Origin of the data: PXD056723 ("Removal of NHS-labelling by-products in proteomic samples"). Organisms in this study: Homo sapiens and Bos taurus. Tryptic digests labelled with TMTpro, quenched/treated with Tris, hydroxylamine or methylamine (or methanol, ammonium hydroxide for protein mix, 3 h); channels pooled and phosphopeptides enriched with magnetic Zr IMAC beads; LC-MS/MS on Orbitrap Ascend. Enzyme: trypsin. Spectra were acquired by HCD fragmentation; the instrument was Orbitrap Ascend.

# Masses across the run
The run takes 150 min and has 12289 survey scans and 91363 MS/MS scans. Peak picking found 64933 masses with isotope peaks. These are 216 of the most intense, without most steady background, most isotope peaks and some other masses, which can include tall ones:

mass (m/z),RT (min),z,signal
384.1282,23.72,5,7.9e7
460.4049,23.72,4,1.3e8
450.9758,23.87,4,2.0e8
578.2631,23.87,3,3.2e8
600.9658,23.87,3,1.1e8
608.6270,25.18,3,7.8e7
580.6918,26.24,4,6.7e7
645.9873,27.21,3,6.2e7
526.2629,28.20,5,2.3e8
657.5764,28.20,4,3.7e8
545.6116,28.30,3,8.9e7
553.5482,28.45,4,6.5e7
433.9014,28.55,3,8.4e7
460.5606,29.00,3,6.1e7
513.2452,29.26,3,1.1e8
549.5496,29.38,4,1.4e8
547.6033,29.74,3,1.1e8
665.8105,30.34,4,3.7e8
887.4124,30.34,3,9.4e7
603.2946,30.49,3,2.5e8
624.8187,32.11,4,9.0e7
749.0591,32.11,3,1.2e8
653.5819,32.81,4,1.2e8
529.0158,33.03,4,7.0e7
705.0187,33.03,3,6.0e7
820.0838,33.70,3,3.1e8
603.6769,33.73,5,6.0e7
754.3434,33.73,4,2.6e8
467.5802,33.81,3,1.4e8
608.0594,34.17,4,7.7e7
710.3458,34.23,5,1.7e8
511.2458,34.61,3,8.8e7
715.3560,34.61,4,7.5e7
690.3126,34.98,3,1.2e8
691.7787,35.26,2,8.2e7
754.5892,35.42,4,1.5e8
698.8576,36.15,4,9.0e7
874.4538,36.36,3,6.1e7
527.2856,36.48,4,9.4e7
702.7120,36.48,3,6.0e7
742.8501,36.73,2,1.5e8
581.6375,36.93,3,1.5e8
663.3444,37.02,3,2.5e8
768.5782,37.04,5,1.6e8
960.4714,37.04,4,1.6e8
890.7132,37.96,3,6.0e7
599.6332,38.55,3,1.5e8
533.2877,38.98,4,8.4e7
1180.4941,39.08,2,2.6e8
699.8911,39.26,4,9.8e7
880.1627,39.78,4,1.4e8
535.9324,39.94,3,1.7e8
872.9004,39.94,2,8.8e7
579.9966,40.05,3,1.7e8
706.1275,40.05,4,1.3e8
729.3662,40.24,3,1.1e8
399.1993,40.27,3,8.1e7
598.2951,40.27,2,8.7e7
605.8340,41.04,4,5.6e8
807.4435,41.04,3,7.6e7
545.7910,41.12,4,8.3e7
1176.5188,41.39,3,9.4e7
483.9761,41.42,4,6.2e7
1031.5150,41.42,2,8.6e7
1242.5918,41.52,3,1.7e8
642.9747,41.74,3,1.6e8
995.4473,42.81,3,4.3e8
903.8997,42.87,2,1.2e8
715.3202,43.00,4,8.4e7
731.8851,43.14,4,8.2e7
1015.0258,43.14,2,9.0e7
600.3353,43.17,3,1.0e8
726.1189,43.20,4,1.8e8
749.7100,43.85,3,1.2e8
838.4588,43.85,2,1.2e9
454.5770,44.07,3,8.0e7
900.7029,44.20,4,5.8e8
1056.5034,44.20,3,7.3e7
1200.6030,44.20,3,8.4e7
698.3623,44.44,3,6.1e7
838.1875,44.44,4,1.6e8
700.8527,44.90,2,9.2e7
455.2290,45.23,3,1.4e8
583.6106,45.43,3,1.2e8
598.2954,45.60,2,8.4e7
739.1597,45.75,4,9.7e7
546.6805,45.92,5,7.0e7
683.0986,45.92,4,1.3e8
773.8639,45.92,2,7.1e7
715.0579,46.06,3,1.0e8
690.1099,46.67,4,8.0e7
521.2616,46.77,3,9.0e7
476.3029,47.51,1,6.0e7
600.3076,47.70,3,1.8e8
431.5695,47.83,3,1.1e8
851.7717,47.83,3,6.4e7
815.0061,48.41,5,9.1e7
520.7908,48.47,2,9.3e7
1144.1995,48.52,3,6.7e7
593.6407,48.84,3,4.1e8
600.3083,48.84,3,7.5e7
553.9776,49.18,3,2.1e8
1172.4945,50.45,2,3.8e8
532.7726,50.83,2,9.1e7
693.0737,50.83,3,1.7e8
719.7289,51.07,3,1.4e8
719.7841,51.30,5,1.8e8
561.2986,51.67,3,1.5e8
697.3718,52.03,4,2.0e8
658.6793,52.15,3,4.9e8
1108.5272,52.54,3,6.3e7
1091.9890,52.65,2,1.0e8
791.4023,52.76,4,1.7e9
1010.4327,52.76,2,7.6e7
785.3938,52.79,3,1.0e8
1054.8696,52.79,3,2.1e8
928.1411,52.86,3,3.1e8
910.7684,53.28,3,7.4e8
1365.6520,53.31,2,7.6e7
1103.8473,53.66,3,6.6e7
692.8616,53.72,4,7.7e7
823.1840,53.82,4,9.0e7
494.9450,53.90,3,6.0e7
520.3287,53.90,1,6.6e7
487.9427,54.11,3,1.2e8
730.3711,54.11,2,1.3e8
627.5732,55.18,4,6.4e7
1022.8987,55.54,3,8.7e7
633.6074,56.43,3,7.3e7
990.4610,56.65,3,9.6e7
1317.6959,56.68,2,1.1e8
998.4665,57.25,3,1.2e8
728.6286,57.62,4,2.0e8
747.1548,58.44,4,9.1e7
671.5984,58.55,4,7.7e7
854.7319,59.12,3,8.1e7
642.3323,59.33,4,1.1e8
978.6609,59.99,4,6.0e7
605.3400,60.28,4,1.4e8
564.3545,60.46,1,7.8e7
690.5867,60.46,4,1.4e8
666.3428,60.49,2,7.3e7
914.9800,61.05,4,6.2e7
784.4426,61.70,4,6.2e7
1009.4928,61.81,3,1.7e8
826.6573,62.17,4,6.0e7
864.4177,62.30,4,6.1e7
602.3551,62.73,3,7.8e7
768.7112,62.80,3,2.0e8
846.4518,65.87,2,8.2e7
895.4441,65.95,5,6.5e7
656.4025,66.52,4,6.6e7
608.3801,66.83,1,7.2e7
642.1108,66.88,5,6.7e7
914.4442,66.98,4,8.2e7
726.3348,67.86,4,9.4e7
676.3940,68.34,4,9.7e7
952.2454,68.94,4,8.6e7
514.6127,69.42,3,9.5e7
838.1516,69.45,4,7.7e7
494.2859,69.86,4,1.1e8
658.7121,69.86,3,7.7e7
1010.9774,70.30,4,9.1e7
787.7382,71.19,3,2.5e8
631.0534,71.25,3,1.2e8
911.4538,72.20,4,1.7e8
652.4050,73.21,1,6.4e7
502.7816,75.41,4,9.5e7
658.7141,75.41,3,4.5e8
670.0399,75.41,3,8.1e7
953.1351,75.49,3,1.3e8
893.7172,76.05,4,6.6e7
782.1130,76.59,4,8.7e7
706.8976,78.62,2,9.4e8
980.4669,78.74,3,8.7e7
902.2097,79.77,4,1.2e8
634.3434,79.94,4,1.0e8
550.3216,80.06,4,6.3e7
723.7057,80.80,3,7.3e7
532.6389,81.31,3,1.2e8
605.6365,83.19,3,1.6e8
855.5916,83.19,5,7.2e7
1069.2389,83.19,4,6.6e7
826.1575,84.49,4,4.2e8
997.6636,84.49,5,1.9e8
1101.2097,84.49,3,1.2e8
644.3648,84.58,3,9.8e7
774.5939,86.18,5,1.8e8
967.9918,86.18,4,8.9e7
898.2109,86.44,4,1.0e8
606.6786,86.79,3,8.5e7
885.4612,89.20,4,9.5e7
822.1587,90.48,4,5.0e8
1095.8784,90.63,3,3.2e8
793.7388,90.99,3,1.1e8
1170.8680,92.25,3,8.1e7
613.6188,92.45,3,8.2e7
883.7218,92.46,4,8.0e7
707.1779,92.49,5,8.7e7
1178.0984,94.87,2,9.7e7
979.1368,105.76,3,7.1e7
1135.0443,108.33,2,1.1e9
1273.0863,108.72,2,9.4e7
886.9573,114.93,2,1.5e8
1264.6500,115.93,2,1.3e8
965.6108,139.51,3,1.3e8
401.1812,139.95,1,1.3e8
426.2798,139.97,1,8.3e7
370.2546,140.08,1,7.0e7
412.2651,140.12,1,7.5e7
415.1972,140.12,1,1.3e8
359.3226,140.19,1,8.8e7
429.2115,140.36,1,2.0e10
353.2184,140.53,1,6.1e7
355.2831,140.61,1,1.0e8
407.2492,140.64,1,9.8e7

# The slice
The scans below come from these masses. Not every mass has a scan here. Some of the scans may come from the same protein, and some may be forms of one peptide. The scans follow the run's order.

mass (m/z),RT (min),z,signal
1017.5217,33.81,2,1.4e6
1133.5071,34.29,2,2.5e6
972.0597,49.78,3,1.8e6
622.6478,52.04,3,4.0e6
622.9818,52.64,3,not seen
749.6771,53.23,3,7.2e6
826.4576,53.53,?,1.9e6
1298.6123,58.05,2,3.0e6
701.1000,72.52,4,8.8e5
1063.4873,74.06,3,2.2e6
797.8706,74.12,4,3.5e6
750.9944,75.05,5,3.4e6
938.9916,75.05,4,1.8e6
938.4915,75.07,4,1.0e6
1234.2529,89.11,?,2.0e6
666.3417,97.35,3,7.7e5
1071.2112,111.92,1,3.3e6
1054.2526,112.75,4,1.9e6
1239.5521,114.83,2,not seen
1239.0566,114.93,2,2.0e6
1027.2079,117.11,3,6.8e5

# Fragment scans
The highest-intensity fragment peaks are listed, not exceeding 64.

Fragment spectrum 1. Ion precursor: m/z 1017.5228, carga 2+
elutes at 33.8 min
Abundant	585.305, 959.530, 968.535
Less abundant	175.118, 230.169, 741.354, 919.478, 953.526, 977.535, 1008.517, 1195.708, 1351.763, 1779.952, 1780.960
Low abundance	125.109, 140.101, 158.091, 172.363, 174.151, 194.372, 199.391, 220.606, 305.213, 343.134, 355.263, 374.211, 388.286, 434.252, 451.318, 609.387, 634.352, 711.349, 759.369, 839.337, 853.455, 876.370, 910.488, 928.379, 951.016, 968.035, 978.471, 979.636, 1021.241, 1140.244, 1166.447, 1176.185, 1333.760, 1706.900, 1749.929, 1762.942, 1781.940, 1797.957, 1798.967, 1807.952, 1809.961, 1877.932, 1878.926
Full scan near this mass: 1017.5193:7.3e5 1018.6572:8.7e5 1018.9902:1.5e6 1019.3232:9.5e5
Best candidate: [+304.2071]-ELK[+304.2071]TDSS[+79.9663]PNQAR - fairly high, 90% / [+304.2071]-ELK[+304.2071]TDS[+79.9663]SPNQAR - very low, 5%
The doubt is over which residue is modified.
Identified fragments, taking the likeliest candidate: y1-NH3 at 158.09, y1 at 175.12, intact tag at 305.21, y3 at 374.21, b1 at 434.25, y5 at 585.31, y7-H3PO4 at 741.35, y7 at 839.34, prec-H3PO4++ at 968.54, b3 at 979.64, prec-H2O++ at 1008.52, b5 at 1195.71, b7-H3PO4 at 1351.76

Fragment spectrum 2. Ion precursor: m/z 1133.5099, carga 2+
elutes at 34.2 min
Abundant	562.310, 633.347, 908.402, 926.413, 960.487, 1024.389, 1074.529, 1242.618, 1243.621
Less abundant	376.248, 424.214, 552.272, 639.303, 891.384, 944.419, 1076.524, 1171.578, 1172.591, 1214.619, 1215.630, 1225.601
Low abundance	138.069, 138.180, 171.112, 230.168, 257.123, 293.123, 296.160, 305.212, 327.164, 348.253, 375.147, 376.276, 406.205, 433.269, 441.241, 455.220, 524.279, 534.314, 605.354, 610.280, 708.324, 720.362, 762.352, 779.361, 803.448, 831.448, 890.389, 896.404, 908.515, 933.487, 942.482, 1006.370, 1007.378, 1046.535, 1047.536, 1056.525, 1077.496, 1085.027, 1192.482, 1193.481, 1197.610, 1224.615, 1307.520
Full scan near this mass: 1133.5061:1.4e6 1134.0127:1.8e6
Best candidate: [+304.2071]-AGEAPTENPAPPTQQS[+79.9663]SAE - low, 55% / [+304.2071]-AGEAPTENPAPPTQQSS[+79.9663]AE - low, 40% / [+304.2071]-AGEAPTENPAPPT[+79.9663]QQSSAE - very low, 5%
The doubt is over which residue is modified.
Identified fragments, taking the likeliest candidate: int QQ at 257.12, int PPT at 296.16, intact tag at 305.21, int PTQ at 327.16, a1 at 348.25, y4-H3PO4 at 375.15, b1 at 376.25, int PPTQ at 424.21, b2 at 433.27, int PTQQ at 455.22, a3 at 534.31, int PPTQQ at 552.27, b3 at 562.31, a4 at 605.35, int PTENPA at 610.28, b4 at 633.35, a6 at 803.45, b6 at 831.45, y9-H3PO4 at 926.41, b7-H2O at 942.48, b7 at 960.49, y9-H2O at 1006.37, y9 at 1024.39, a8 at 1046.54, a8 isotope at 1047.54, b8-H2O at 1056.53, b8 at 1074.53, b9 at 1171.58, b9 isotope at 1172.59, y11 at 1192.48, y11 isotope at 1193.48, a10 at 1214.62, a10 isotope at 1215.63, b10-H2O at 1224.62, b10-NH3 at 1225.60, b10 at 1242.62, b10 isotope at 1243.62

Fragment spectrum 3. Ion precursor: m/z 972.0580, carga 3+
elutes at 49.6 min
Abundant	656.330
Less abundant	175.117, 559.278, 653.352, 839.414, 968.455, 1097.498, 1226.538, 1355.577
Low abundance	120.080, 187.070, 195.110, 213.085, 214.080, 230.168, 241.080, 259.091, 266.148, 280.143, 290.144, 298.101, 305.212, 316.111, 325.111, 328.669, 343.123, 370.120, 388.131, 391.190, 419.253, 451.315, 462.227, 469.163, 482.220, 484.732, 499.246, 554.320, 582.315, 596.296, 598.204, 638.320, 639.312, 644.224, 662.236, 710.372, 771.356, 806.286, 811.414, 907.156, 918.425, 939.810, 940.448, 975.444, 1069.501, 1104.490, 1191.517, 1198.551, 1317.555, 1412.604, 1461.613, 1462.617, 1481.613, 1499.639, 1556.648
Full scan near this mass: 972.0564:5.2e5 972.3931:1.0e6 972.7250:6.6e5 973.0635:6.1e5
Best candidate: [+304.2071]-NYAGEEEEEGSGS[+79.9663]SEGFDPPATDR - fairly high, 90% / [+304.2071]-NYAGEEEEEGSGSS[+79.9663]EGFDPPATDR - very low, 5%
The doubt is over which residue is modified.
Identified fragments, taking the likeliest candidate: imm. F at 120.08, y1 at 175.12, int GE at 187.07, int PP at 195.11, int DP at 213.09, int EE-H2O at 241.08, int EE at 259.09, int PPA at 266.15, y5++ at 280.14, y2 at 290.14, int GEE-H2O at 298.10, intact tag at 305.21, int GEE at 316.11, y6++ at 328.67, int EEE-H2O at 370.12, int EEE at 388.13, y3 at 391.19, b1 at 419.25, y4 at 462.23, int PPATD at 482.22, a2 at 554.32, y5 at 559.28, b2 at 582.32, y6-H2O at 638.32, b3 at 653.35, y6 at 656.33, b4 at 710.37, y7 at 771.36, a5 at 811.41, b5 at 839.41, y8 at 918.43, b6 at 968.46, y9 at 975.44, a7 at 1069.50, b7 at 1097.50, y10 at 1104.49, y11 at 1191.52, a8 at 1198.55, b8 at 1226.54, y13-H3PO4 at 1317.56, b9 at 1355.58, b10 at 1412.60, y15-H3PO4 at 1461.61, y15-H3PO4 isotope at 1462.62, b11-H2O at 1481.61, b11 at 1499.64, b12 at 1556.65

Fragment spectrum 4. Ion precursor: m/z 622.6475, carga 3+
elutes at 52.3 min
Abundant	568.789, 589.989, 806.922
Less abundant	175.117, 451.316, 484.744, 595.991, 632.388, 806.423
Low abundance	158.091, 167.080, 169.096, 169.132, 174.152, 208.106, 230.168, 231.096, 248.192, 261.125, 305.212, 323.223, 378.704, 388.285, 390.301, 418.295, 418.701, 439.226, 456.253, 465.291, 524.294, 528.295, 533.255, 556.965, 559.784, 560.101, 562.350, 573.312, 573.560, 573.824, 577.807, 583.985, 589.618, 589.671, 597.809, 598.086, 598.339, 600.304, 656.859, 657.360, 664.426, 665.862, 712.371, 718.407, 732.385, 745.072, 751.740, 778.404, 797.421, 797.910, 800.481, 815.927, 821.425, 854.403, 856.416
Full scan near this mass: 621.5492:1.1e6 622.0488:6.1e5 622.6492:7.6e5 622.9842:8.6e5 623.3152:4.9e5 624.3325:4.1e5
Best candidate: [+304.2071]-LVDVS[+79.9663]PDRGSPPSR - high, 99%
Identified fragments: y1-NH3 at 158.09, y1 at 175.12, intact tag at 305.21, y7++ at 378.70, a1 at 390.30, b1 at 418.30, y4-NH3 at 439.23, y4 at 456.25, y9++ at 484.74, y11-H3PO4++ at 568.79, prec-H3PO4+++ at 589.99, y6 at 600.30, b3 at 632.39, b10-H3PO4++ at 656.86, b10-H3PO4++ isotope at 657.36, b13-H3PO4++ at 797.42, b5-H3PO4 at 800.48, y8-NH3 at 854.40

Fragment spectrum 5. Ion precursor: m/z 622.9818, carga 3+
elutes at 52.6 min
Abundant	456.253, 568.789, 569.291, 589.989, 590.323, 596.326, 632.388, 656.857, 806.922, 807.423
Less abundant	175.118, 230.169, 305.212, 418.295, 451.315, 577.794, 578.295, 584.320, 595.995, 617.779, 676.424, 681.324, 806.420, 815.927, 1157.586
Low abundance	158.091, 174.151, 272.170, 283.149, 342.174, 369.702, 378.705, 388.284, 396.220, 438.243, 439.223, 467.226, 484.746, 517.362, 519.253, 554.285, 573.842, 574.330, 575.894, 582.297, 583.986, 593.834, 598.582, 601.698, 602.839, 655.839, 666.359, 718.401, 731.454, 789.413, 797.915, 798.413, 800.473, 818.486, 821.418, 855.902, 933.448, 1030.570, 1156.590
Best candidate: [+304.2071]-LVDVSPDRGS[+79.9663]PPSR selected as M+1 - high, 99%
Identified fragments: y1-NH3 at 158.09, y1 at 175.12, intact tag at 305.21, y3-NH3 at 342.17, y7-H3PO4++ at 369.70, b1 at 418.30, y4-H2O at 438.24, y4-NH3 at 439.22, y4 at 456.25, b2 at 517.36, y10-H3PO4++ at 519.25, y11-H3PO4++ at 568.79, y11-H3PO4++ isotope at 569.29, y6-H3PO4 at 582.30, prec-H3PO4+++ at 589.99, prec-H3PO4+++ isotope at 590.32, b8++ at 593.83, y11++ at 617.78, b3 at 632.39, b10-H3PO4++ at 656.86, b4 at 731.45, b5-H2O at 800.47, b5 at 818.49, b7 at 1030.57

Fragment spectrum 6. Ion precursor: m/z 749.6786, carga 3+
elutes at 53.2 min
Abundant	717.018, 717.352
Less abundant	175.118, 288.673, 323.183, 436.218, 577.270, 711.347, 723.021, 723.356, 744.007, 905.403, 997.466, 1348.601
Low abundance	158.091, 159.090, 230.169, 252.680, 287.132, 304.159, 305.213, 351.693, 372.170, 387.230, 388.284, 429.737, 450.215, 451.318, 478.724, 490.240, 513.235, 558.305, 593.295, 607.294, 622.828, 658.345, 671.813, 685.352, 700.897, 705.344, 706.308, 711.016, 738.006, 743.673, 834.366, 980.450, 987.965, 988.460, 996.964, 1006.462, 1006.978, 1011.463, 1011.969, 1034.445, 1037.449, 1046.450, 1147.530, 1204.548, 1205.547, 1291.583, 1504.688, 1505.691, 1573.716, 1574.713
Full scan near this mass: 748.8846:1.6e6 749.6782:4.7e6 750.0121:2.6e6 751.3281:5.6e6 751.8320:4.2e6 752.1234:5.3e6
Best candidate: [+304.2071]-RDS[+79.9663]GVGSGLEAQESWER - high, 99%
Identified fragments: y1-NH3 at 158.09, imm. W at 159.09, y1 at 175.12, y2-NH3 at 287.13, b2++ at 288.67, y2 at 304.16, intact tag at 305.21, b3-H3PO4++ at 323.18, b4-H3PO4++ at 351.69, b3++ at 372.17, b6-H3PO4++ at 429.74, b5++ at 450.22, b6++ at 478.72, y3 at 490.24, b7-H2O++ at 513.24, b9-H3PO4++ at 558.31, y4 at 577.27, b9++ at 607.29, b10-H3PO4++ at 622.83, b11-H3PO4++ at 658.35, b10++ at 671.81, y5 at 706.31, prec-H3PO4+++ at 717.02, prec-H3PO4+++ isotope at 717.35, prec-H2O+++ at 743.67, prec-NH3+++ at 744.01, y6 at 834.37, y7 at 905.40, b16-H3PO4++ at 987.97, y8 at 1034.45, y9 at 1147.53, y10 at 1204.55, y10 isotope at 1205.55, y11 at 1291.58, y12 at 1348.60, y14 at 1504.69, y14 isotope at 1505.69, y15-H3PO4 at 1573.72, y15-H3PO4 isotope at 1574.71

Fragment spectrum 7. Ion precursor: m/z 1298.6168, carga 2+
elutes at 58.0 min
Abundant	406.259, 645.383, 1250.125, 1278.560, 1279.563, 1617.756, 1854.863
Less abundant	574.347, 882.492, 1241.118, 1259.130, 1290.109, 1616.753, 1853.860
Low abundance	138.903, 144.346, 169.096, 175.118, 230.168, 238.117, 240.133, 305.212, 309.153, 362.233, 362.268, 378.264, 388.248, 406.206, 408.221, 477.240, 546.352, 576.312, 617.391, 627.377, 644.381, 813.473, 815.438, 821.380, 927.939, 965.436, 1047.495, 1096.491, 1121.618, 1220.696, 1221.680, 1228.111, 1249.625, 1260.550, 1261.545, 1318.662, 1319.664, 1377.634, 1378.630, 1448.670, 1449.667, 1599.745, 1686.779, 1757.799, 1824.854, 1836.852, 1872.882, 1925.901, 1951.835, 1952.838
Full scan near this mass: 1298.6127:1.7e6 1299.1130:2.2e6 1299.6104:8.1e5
Best candidate: [+304.2071]-TPAAPAS[+79.9663]PAAVPSEGSGGSTTGWR - fairly high, 90%
Identified fragments: int PA at 169.10, y1 at 175.12, int PAA at 240.13, intact tag at 305.21, a1 at 378.26, b1 at 406.26, int PAAPA at 408.22, a3 at 546.35, b3 at 574.35, a4 at 617.39, b4-H2O at 627.38, b4 at 645.38, b6 at 813.47, y8 at 821.38, b7-H3PO4 at 882.49, y10 at 965.44, b10-H3PO4 at 1121.62, b11-H3PO4 at 1220.70, prec-H3PO4++ at 1249.63, y13-H2O at 1260.55, y13-NH3 at 1261.55, y13 at 1278.56, y13 isotope at 1279.56, prec-NH3++ at 1290.11, b11 at 1318.66, b11 isotope at 1319.66, y14 at 1377.63, y15 at 1448.67, y17 at 1616.75, y17 isotope at 1617.76, y20-H3PO4 at 1853.86, y20 at 1951.84, y20 isotope at 1952.84

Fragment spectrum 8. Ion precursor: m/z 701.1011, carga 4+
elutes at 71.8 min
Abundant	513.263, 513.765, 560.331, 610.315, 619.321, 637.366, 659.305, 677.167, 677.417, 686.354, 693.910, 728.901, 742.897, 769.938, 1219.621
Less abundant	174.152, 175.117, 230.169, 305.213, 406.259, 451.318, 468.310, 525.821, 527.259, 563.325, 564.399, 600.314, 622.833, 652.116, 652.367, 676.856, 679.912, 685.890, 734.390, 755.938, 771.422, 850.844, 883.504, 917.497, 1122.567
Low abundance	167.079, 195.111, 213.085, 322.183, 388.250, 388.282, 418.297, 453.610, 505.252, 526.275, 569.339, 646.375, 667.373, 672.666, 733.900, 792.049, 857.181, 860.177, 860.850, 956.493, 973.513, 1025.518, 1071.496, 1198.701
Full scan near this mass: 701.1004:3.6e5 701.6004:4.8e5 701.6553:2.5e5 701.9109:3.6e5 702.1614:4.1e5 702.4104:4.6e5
Best candidate: [+304.2071]-TPK[+304.2071]DS[+79.9663]PGIPPS[+79.9663]ANAHQLFR - high, 99%
Identified fragments: y1 at 175.12, int PP at 195.11, intact tag at 305.21, y2 at 322.18, b1 at 406.26, b3++ at 468.31, y9-H3PO4++ at 513.26, y9-H3PO4++ isotope at 513.77, b4++ at 525.82, int HQLF at 526.28, b5-H3PO4++ at 560.33, y4 at 563.33, b5-H2O++ at 600.31, y11-H3PO4++ at 610.32, b7-H3PO4++ at 637.37, y11++ at 659.31, b7++ at 686.35, b8-H3PO4++ at 693.91, b8-H2O++ at 733.90, b8-NH3++ at 734.39, b8++ at 742.90, y6 at 771.42, y8 at 956.49, y9-H3PO4 at 1025.52, y10-H3PO4 at 1122.57, y11-H3PO4 at 1219.62

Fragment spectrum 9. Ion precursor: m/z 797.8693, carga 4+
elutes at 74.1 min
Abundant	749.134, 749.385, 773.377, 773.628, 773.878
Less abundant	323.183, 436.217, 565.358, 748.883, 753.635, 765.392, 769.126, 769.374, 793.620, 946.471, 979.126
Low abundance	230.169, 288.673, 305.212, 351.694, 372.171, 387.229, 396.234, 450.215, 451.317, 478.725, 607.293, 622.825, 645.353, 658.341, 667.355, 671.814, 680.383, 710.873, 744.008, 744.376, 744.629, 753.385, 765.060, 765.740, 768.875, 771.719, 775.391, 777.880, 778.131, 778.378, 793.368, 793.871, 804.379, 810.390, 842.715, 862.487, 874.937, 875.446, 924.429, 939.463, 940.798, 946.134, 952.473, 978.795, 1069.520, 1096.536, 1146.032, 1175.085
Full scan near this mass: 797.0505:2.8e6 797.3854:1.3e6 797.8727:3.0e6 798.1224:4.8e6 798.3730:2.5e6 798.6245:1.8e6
Relative to scan 6, this peptide measures about 941.43 Da heavier. Shared peaks include scan 6's b2++, b3++, b5++, b6++, b9++ and b10++.
Best candidate: [+304.2071]-RDS[+79.9663]GVGSGLEAQESWERLS[+79.9663]DGGK[+304.2071] - fairly high, 85% / [+304.2071]-RDS[+79.9663]GVGSGLEAQES[+79.9663]WERLSDGGK[+304.2071] - very low, 15%
The doubt is over which residue is modified.
Identified fragments, taking the likeliest candidate: b2++ at 288.67, intact tag at 305.21, b3-H3PO4++ at 323.18, b4-H3PO4++ at 351.69, b3++ at 372.17, b5++ at 450.22, y1 at 451.32, b6++ at 478.73, y3 at 565.36, b9++ at 607.29, b10-H3PO4++ at 622.83, b3-H3PO4 at 645.35, b11-H3PO4++ at 658.34, y9-H3PO4++ at 667.36, b10++ at 671.81, y4 at 680.38, y10-H3PO4++ at 710.87, prec-H3PO4++++ at 773.38, prec-H3PO4++++ isotope at 773.63, prec-H3PO4++++ 2nd isotope at 773.88, y11-H3PO4++ at 775.39, prec-H2O++++ at 793.37, prec-NH3++++ at 793.62, prec-NH3++++ isotope at 793.87, y6-H3PO4 at 862.49, y13-H3PO4++ at 874.94, y13-H3PO4++ isotope at 875.45, y14-H3PO4++ at 939.46, y18-H3PO4++ at 1096.54

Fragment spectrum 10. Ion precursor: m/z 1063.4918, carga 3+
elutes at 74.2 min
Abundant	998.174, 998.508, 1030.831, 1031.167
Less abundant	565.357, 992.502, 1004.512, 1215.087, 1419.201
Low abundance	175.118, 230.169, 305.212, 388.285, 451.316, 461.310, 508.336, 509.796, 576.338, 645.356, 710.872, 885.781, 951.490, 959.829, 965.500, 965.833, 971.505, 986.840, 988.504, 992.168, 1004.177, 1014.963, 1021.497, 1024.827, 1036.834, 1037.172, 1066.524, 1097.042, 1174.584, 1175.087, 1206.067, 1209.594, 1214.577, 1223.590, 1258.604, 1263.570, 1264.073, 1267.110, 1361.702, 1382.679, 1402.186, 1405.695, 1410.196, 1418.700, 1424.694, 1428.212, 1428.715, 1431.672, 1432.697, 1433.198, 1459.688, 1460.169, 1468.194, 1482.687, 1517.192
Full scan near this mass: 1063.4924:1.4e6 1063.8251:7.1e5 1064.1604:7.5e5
Best candidate: [+304.2071]-RDS[+79.9663]GVGSGLEAQESWERLS[+79.9663]DGGK[+304.2071] - medium, 75% / [+304.2071]-RDS[+79.9663]GVGSGLEAQES[+79.9663]WERLSDGGK[+304.2071] - very low, 15%
The doubt is over which residue is modified.
Identified fragments, taking the likeliest candidate: intact tag at 305.21, y1 at 451.32, b1 at 461.31, y2 at 508.34, y7-H3PO4++ at 509.80, y3 at 565.36, b2 at 576.34, b3-H3PO4 at 645.36, y10-H3PO4++ at 710.87, prec-H3PO4+++ at 1030.83, prec-H3PO4+++ isotope at 1031.17, y20-H3PO4++ at 1174.58, y20-H3PO4++ isotope at 1175.09, b19-H3PO4++ at 1206.07, y20-H2O++ at 1214.58, y20-H2O++ isotope at 1215.09, b20-H3PO4++ at 1263.57, b20-H3PO4++ isotope at 1264.07, y9 at 1431.67

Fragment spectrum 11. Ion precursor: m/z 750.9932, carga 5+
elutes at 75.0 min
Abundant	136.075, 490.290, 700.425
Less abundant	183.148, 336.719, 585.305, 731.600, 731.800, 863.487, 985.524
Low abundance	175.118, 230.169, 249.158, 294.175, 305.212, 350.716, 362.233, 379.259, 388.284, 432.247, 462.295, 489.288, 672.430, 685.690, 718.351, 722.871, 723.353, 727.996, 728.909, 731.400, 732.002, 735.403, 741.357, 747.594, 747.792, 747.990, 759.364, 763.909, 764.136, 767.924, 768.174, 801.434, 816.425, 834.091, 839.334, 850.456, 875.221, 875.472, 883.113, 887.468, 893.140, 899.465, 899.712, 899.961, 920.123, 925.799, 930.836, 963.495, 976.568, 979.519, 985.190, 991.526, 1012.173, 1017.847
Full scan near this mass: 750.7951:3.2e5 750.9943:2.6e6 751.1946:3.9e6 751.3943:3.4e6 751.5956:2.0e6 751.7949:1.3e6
Against scan 1, the neutral mass is about 1716.90 Da heavier. The peaks in common include scan 1's y1, y5 and y7.
Best candidate: [+304.2071]-GQPIYIQFSNHK[+304.2071]ELK[+304.2071]TDSS[+79.9663]PNQAR - medium, 70% / [+304.2071]-GQPIYIQFSNHK[+304.2071]ELK[+304.2071]TDS[+79.9663]SPNQAR - very low, 15%
The doubt is over which residue is modified.
Identified fragments, taking the likeliest candidate: imm. Y at 136.08, y1 at 175.12, intact tag at 305.21, b1 at 362.23, a2 at 462.30, b2 at 490.29, y5 at 585.31, a4 at 672.43, b4 at 700.43, prec-H3PO4^5 at 731.40, prec-H3PO4^5 isotope at 731.60, prec-H3PO4^5 2nd isotope at 731.80, prec-H3PO4^5 3rd isotope at 732.00, y7-H3PO4 at 741.36, prec-NH3^5 at 747.59, prec-NH3^5 isotope at 747.79, prec-NH3^5 2nd isotope at 747.99, y12-H3PO4++ at 816.43, y16+++ at 834.09, y7 at 839.33, b5 at 863.49, y17+++ at 883.11, y18+++ at 925.80, y19+++ at 963.50, b6 at 976.57, y20+++ at 1017.85

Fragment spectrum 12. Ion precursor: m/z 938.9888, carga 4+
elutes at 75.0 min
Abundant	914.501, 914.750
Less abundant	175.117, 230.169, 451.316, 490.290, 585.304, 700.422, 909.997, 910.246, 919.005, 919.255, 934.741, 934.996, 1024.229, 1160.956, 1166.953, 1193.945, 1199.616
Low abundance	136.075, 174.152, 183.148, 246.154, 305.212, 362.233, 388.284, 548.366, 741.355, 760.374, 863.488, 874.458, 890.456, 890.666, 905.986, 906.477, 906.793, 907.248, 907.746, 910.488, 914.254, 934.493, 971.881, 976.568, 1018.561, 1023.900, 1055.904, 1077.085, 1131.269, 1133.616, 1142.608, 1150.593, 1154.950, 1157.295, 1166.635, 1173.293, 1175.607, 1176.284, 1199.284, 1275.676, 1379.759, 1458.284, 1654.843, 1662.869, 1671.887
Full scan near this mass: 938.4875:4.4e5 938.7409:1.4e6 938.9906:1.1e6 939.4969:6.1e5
Best candidate: [+304.2071]-GQPIYIQFSNHK[+304.2071]ELK[+304.2071]TDSS[+79.9663]PNQAR selected as M+2 - medium, 65% / [+304.2071]-GQPIYIQFSNHK[+304.2071]ELK[+304.2071]TDS[+79.9663]SPNQAR selected as M+2 - very low, 15%
The doubt is over which residue is modified.
Identified fragments, taking the likeliest candidate: imm. Y at 136.08, y1 at 175.12, y2 at 246.15, intact tag at 305.21, b1 at 362.23, b2 at 490.29, y5 at 585.30, b4 at 700.42, y7-H3PO4 at 741.36, b5 at 863.49, b6 at 976.57

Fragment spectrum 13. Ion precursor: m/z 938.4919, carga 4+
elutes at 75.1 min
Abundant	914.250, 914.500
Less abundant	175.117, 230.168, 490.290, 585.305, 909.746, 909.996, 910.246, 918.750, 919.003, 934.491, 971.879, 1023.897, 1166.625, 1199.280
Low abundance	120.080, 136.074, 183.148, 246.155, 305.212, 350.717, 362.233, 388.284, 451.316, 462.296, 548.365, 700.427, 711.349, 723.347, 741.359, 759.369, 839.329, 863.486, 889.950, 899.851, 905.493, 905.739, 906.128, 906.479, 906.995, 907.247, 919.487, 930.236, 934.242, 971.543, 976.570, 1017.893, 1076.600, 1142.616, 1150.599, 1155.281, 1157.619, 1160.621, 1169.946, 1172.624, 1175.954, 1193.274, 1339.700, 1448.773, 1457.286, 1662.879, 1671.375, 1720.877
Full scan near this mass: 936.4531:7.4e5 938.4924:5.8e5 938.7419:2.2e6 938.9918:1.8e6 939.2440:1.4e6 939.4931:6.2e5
Against scan 1, the neutral mass is about 1716.91 Da heavier. Recurring here: scan 1's y1, y5 and y7.
Best candidate: [+304.2071]-GQPIYIQFSNHK[+304.2071]ELK[+304.2071]TDSS[+79.9663]PNQAR - low, 60% / [+304.2071]-GQPIYIQFSNHK[+304.2071]ELK[+304.2071]TDS[+79.9663]SPNQAR - very low, 10% / [+304.2071]-GQPIYIQFS[+79.9663]NHK[+304.2071]ELK[+304.2071]TDSSPNQAR - very low, 10% / [+304.2071]-GQPIYIQFSNHK[+304.2071]ELK[+304.2071]T[+79.9663]DSSPNQAR - very low, 5%
The doubt is over which residue is modified.
Identified fragments, taking the likeliest candidate: imm. F at 120.08, imm. Y at 136.07, y1 at 175.12, y2 at 246.16, intact tag at 305.21, b1 at 362.23, a2 at 462.30, b2 at 490.29, y5 at 585.31, b4 at 700.43, y7-H3PO4 at 741.36, y7 at 839.33, b5 at 863.49, prec-NH3++++ at 934.24, prec-NH3++++ isotope at 934.49, b17+++ at 971.54, b6 at 976.57

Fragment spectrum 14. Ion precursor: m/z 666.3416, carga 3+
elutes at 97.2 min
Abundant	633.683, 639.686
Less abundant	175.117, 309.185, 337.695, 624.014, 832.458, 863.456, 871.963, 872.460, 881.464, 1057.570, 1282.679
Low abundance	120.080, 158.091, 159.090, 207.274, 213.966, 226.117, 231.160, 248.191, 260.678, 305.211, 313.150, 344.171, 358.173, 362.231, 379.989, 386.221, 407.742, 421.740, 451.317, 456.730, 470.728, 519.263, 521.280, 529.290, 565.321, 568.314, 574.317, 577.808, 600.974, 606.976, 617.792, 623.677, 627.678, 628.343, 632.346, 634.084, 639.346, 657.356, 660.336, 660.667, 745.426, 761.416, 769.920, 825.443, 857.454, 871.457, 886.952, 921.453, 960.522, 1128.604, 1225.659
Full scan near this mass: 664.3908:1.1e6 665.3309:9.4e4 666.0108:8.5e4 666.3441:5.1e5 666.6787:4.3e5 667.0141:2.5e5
Best candidate: [+304.2071]-RSS[+79.9663]GPAPQSLLSAWR - medium, 75% / [+304.2071]-RS[+79.9663]SGPAPQSLLSAWR - very low, 25%
The doubt is over which residue is modified.
Identified fragments, taking the likeliest candidate: y1-NH3 at 158.09, imm. W at 159.09, y1 at 175.12, int PQ at 226.12, b1++ at 231.16, intact tag at 305.21, b3-H3PO4++ at 309.19, int PQS at 313.15, b4-H3PO4++ at 337.70, y2-NH3 at 344.17, b3++ at 358.17, b5-H3PO4++ at 386.22, b6-H3PO4++ at 421.74, b6++ at 470.73, y4 at 519.26, y9++ at 529.29, b9-H3PO4++ at 577.81, b9-H2O++ at 617.79, y5 at 632.35, prec-H3PO4+++ at 633.68, prec-H2O+++ at 660.34, prec-NH3+++ at 660.67, y6 at 745.43, b13-H3PO4++ at 769.92, y7 at 832.46, y8 at 960.52, y9 at 1057.57, y10 at 1128.60, y11 at 1225.66, y12 at 1282.68

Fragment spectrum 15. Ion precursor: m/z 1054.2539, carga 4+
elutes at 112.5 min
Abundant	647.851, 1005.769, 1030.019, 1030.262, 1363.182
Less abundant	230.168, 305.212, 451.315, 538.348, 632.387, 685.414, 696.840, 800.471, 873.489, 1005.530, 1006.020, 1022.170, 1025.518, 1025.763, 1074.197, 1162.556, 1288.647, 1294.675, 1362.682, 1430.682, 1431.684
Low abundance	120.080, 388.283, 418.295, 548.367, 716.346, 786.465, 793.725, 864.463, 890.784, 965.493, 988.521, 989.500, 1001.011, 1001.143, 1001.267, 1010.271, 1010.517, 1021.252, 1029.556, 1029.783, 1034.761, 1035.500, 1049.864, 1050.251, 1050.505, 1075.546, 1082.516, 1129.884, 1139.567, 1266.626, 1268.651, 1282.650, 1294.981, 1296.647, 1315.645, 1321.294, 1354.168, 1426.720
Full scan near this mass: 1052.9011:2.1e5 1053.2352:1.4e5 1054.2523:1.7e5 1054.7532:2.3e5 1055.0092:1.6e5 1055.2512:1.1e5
Best candidate: [+304.2071]-LVDVS[+79.9663]PDRGS[+79.9663]PPSRVPQALNFSPEESDSTFSK[+304.2071] - fairly high, 90%
Identified fragments: imm. F at 120.08, intact tag at 305.21, b1 at 418.30, y1 at 451.32, y2 at 538.35, b3 at 632.39, y3 at 685.41, b10-H3PO4++ at 696.84, y4 at 786.47, b5-H3PO4 at 800.47, y5 at 873.49, y6 at 988.52, y25+++ at 1035.50, y7 at 1075.55, b8 at 1266.63, y22-NH3++ at 1354.17, y22++ at 1362.68, y22++ isotope at 1363.18, y10 at 1430.68, y10 isotope at 1431.68

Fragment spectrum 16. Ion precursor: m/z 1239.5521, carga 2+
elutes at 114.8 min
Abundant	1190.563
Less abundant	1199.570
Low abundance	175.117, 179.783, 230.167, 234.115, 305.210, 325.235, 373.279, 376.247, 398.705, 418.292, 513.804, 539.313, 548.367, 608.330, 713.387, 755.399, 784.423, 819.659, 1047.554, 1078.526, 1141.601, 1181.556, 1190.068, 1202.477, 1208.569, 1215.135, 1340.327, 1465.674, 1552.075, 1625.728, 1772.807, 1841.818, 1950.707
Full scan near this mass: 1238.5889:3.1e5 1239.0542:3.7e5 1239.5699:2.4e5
Best candidate: [+304.2071]-AYS[+79.9663]FC[+57.0215]GTVEYMAPEVVNR selected as M+1 - fairly high, 85%
Identified fragments: y1 at 175.12, intact tag at 305.21, b1 at 376.25, b2 at 539.31, b3-H3PO4 at 608.33, y6 at 713.39, b4-H3PO4 at 755.40, y7 at 784.42, y9 at 1078.53, prec-H3PO4++ at 1190.07, prec-H3PO4++ isotope at 1190.56

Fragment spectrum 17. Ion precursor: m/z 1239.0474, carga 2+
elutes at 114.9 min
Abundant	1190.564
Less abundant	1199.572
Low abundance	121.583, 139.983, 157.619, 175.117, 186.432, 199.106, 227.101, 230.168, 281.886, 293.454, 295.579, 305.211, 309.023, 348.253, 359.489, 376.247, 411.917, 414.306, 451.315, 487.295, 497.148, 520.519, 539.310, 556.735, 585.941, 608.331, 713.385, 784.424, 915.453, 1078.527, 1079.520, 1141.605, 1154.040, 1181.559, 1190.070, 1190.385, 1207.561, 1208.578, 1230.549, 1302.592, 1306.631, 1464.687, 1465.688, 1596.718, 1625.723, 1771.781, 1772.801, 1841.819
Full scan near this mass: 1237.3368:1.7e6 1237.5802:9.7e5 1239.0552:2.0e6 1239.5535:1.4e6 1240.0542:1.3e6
Best candidate: [+304.2071]-AYS[+79.9663]FC[+57.0215]GTVEYMAPEVVNR - high, 98%
Identified fragments: y1 at 175.12, int PE-CO at 199.11, int PE at 227.10, intact tag at 305.21, a1 at 348.25, b1 at 376.25, y4 at 487.30, b2 at 539.31, b3-H3PO4 at 608.33, y6 at 713.39, y7 at 784.42, y8 at 915.45, y9 at 1078.53, prec-H3PO4++ at 1190.07, y10 at 1207.56, prec-NH3++ at 1230.55, y11 at 1306.63, y13 at 1464.69, y13 isotope at 1465.69, y15 at 1771.78

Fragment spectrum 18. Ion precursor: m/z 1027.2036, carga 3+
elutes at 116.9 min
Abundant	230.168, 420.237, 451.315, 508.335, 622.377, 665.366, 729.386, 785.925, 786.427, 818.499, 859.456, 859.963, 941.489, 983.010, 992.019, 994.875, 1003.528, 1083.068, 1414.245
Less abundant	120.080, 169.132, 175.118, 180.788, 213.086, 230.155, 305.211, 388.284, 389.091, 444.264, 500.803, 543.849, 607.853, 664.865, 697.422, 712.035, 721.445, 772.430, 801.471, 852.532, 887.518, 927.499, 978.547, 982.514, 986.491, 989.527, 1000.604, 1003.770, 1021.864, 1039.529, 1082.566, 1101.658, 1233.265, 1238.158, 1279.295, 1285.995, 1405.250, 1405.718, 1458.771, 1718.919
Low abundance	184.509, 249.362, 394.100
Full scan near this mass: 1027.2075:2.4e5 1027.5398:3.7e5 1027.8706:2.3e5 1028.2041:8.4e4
Best candidate: [+304.2071]-DK[+304.2071]PTYDEIFYTLS[+79.9663]PVNGK[+304.2071] - high, 99%
Identified fragments: imm. F at 120.08, intact tag at 305.21, b1 at 420.24, y6-H3PO4++ at 444.26, y1 at 451.32, y7-H3PO4++ at 500.80, y2 at 508.34, y3 at 622.38, b6++ at 664.87, y4 at 721.45, b7++ at 729.39, b8++ at 785.93, y5-NH3 at 801.47, y5 at 818.50, b2 at 852.53, b9++ at 859.46, b9++ isotope at 859.96, y6-H3PO4 at 887.52, b11-H2O++ at 982.51, b11-NH3++ at 983.01, y7-H3PO4 at 1000.60, b12-NH3++ at 1039.53, b13-H3PO4++ at 1082.57, b13-H3PO4++ isotope at 1083.07, y8-H3PO4 at 1101.66

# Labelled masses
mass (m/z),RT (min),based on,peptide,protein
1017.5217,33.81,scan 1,[+304.2071]-ELK[+304.2071]TDSS[+79.9663]PNQAR (site uncertain),PTBP1
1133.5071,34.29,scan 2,[+304.2071]-AGEAPTENPAPPTQQS[+79.9663]SAE (site uncertain),YBX3
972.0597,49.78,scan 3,[+304.2071]-NYAGEEEEEGSGS[+79.9663]SEGFDPPATDR (site uncertain),YBX3
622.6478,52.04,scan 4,[+304.2071]-LVDVS[+79.9663]PDRGSPPSR,GTSE1
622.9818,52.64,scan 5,[+304.2071]-LVDVSPDRGS[+79.9663]PPSR selected as M+1,GTSE1
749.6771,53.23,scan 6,[+304.2071]-RDS[+79.9663]GVGSGLEAQESWER,SCAP
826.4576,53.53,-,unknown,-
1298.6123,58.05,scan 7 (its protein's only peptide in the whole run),[+304.2071]-TPAAPAS[+79.9663]PAAVPSEGSGGSTTGWR,CENPB (rests on one peptide)
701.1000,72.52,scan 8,[+304.2071]-TPK[+304.2071]DS[+79.9663]PGIPPS[+79.9663]ANAHQLFR,RPS6KA3
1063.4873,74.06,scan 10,[+304.2071]-RDS[+79.9663]GVGSGLEAQESWERLS[+79.9663]DGGK[+304.2071] (site uncertain),SCAP
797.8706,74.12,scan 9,[+304.2071]-RDS[+79.9663]GVGSGLEAQESWERLS[+79.9663]DGGK[+304.2071] (site uncertain),SCAP
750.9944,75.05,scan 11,[+304.2071]-GQPIYIQFSNHK[+304.2071]ELK[+304.2071]TDSS[+79.9663]PNQAR (site uncertain),PTBP1
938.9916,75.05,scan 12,[+304.2071]-GQPIYIQFSNHK[+304.2071]ELK[+304.2071]TDSS[+79.9663]PNQAR selected as M+2 (site uncertain),PTBP1
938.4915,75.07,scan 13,[+304.2071]-GQPIYIQFSNHK[+304.2071]ELK[+304.2071]TDSS[+79.9663]PNQAR (site uncertain),PTBP1
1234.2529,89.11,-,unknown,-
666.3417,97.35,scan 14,[+304.2071]-RSS[+79.9663]GPAPQSLLSAWR (site uncertain),GTSE1
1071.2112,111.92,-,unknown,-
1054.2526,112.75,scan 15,[+304.2071]-LVDVS[+79.9663]PDRGS[+79.9663]PPSRVPQALNFSPEESDSTFSK[+304.2071],GTSE1
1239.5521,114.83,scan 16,[+304.2071]-AYS[+79.9663]FC[+57.0215]GTVEYMAPEVVNR selected as M+1,RPS6KA3 (or a close relative)
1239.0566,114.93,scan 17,[+304.2071]-AYS[+79.9663]FC[+57.0215]GTVEYMAPEVVNR,RPS6KA3 (or a close relative)
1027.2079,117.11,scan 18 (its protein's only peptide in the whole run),[+304.2071]-DK[+304.2071]PTYDEIFYTLS[+79.9663]PVNGK[+304.2071],EHD1 (rests on one peptide)

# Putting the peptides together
- Scans 1, 11, 12 and 13: 2 peptides of Polypyrimidine tract-binding protein 1 (PTBP1, P26599). These scans cover residues 123-146 of its 557 residues.
- Scans 2 and 3: 2 peptides of Y-box-binding protein 3 (YBX3, P16989). These scans cover residues 191-214 and 354-372 of its 372 residues.
- Scans 4, 5, 14 and 15: 3 peptides of G2 and S phase-expressed protein 1 (GTSE1, Q9NYZ3). These scans cover residues 512-526 and 590-621 of its 739 residues.
- Scans 6, 9 and 10: 2 peptides of Sterol regulatory element-binding protein cleavage-activating protein (SCAP, Q12770). These scans cover residues 820-842 of its 1279 residues.
- Scans 8, 16 and 17: 2 peptides of Ribosomal protein S6 kinase alpha-3 (RPS6KA3, P51812). These scans cover residues 225-242 and 365-383 of its 740 residues. 1 of the peptides could also come from a close relative.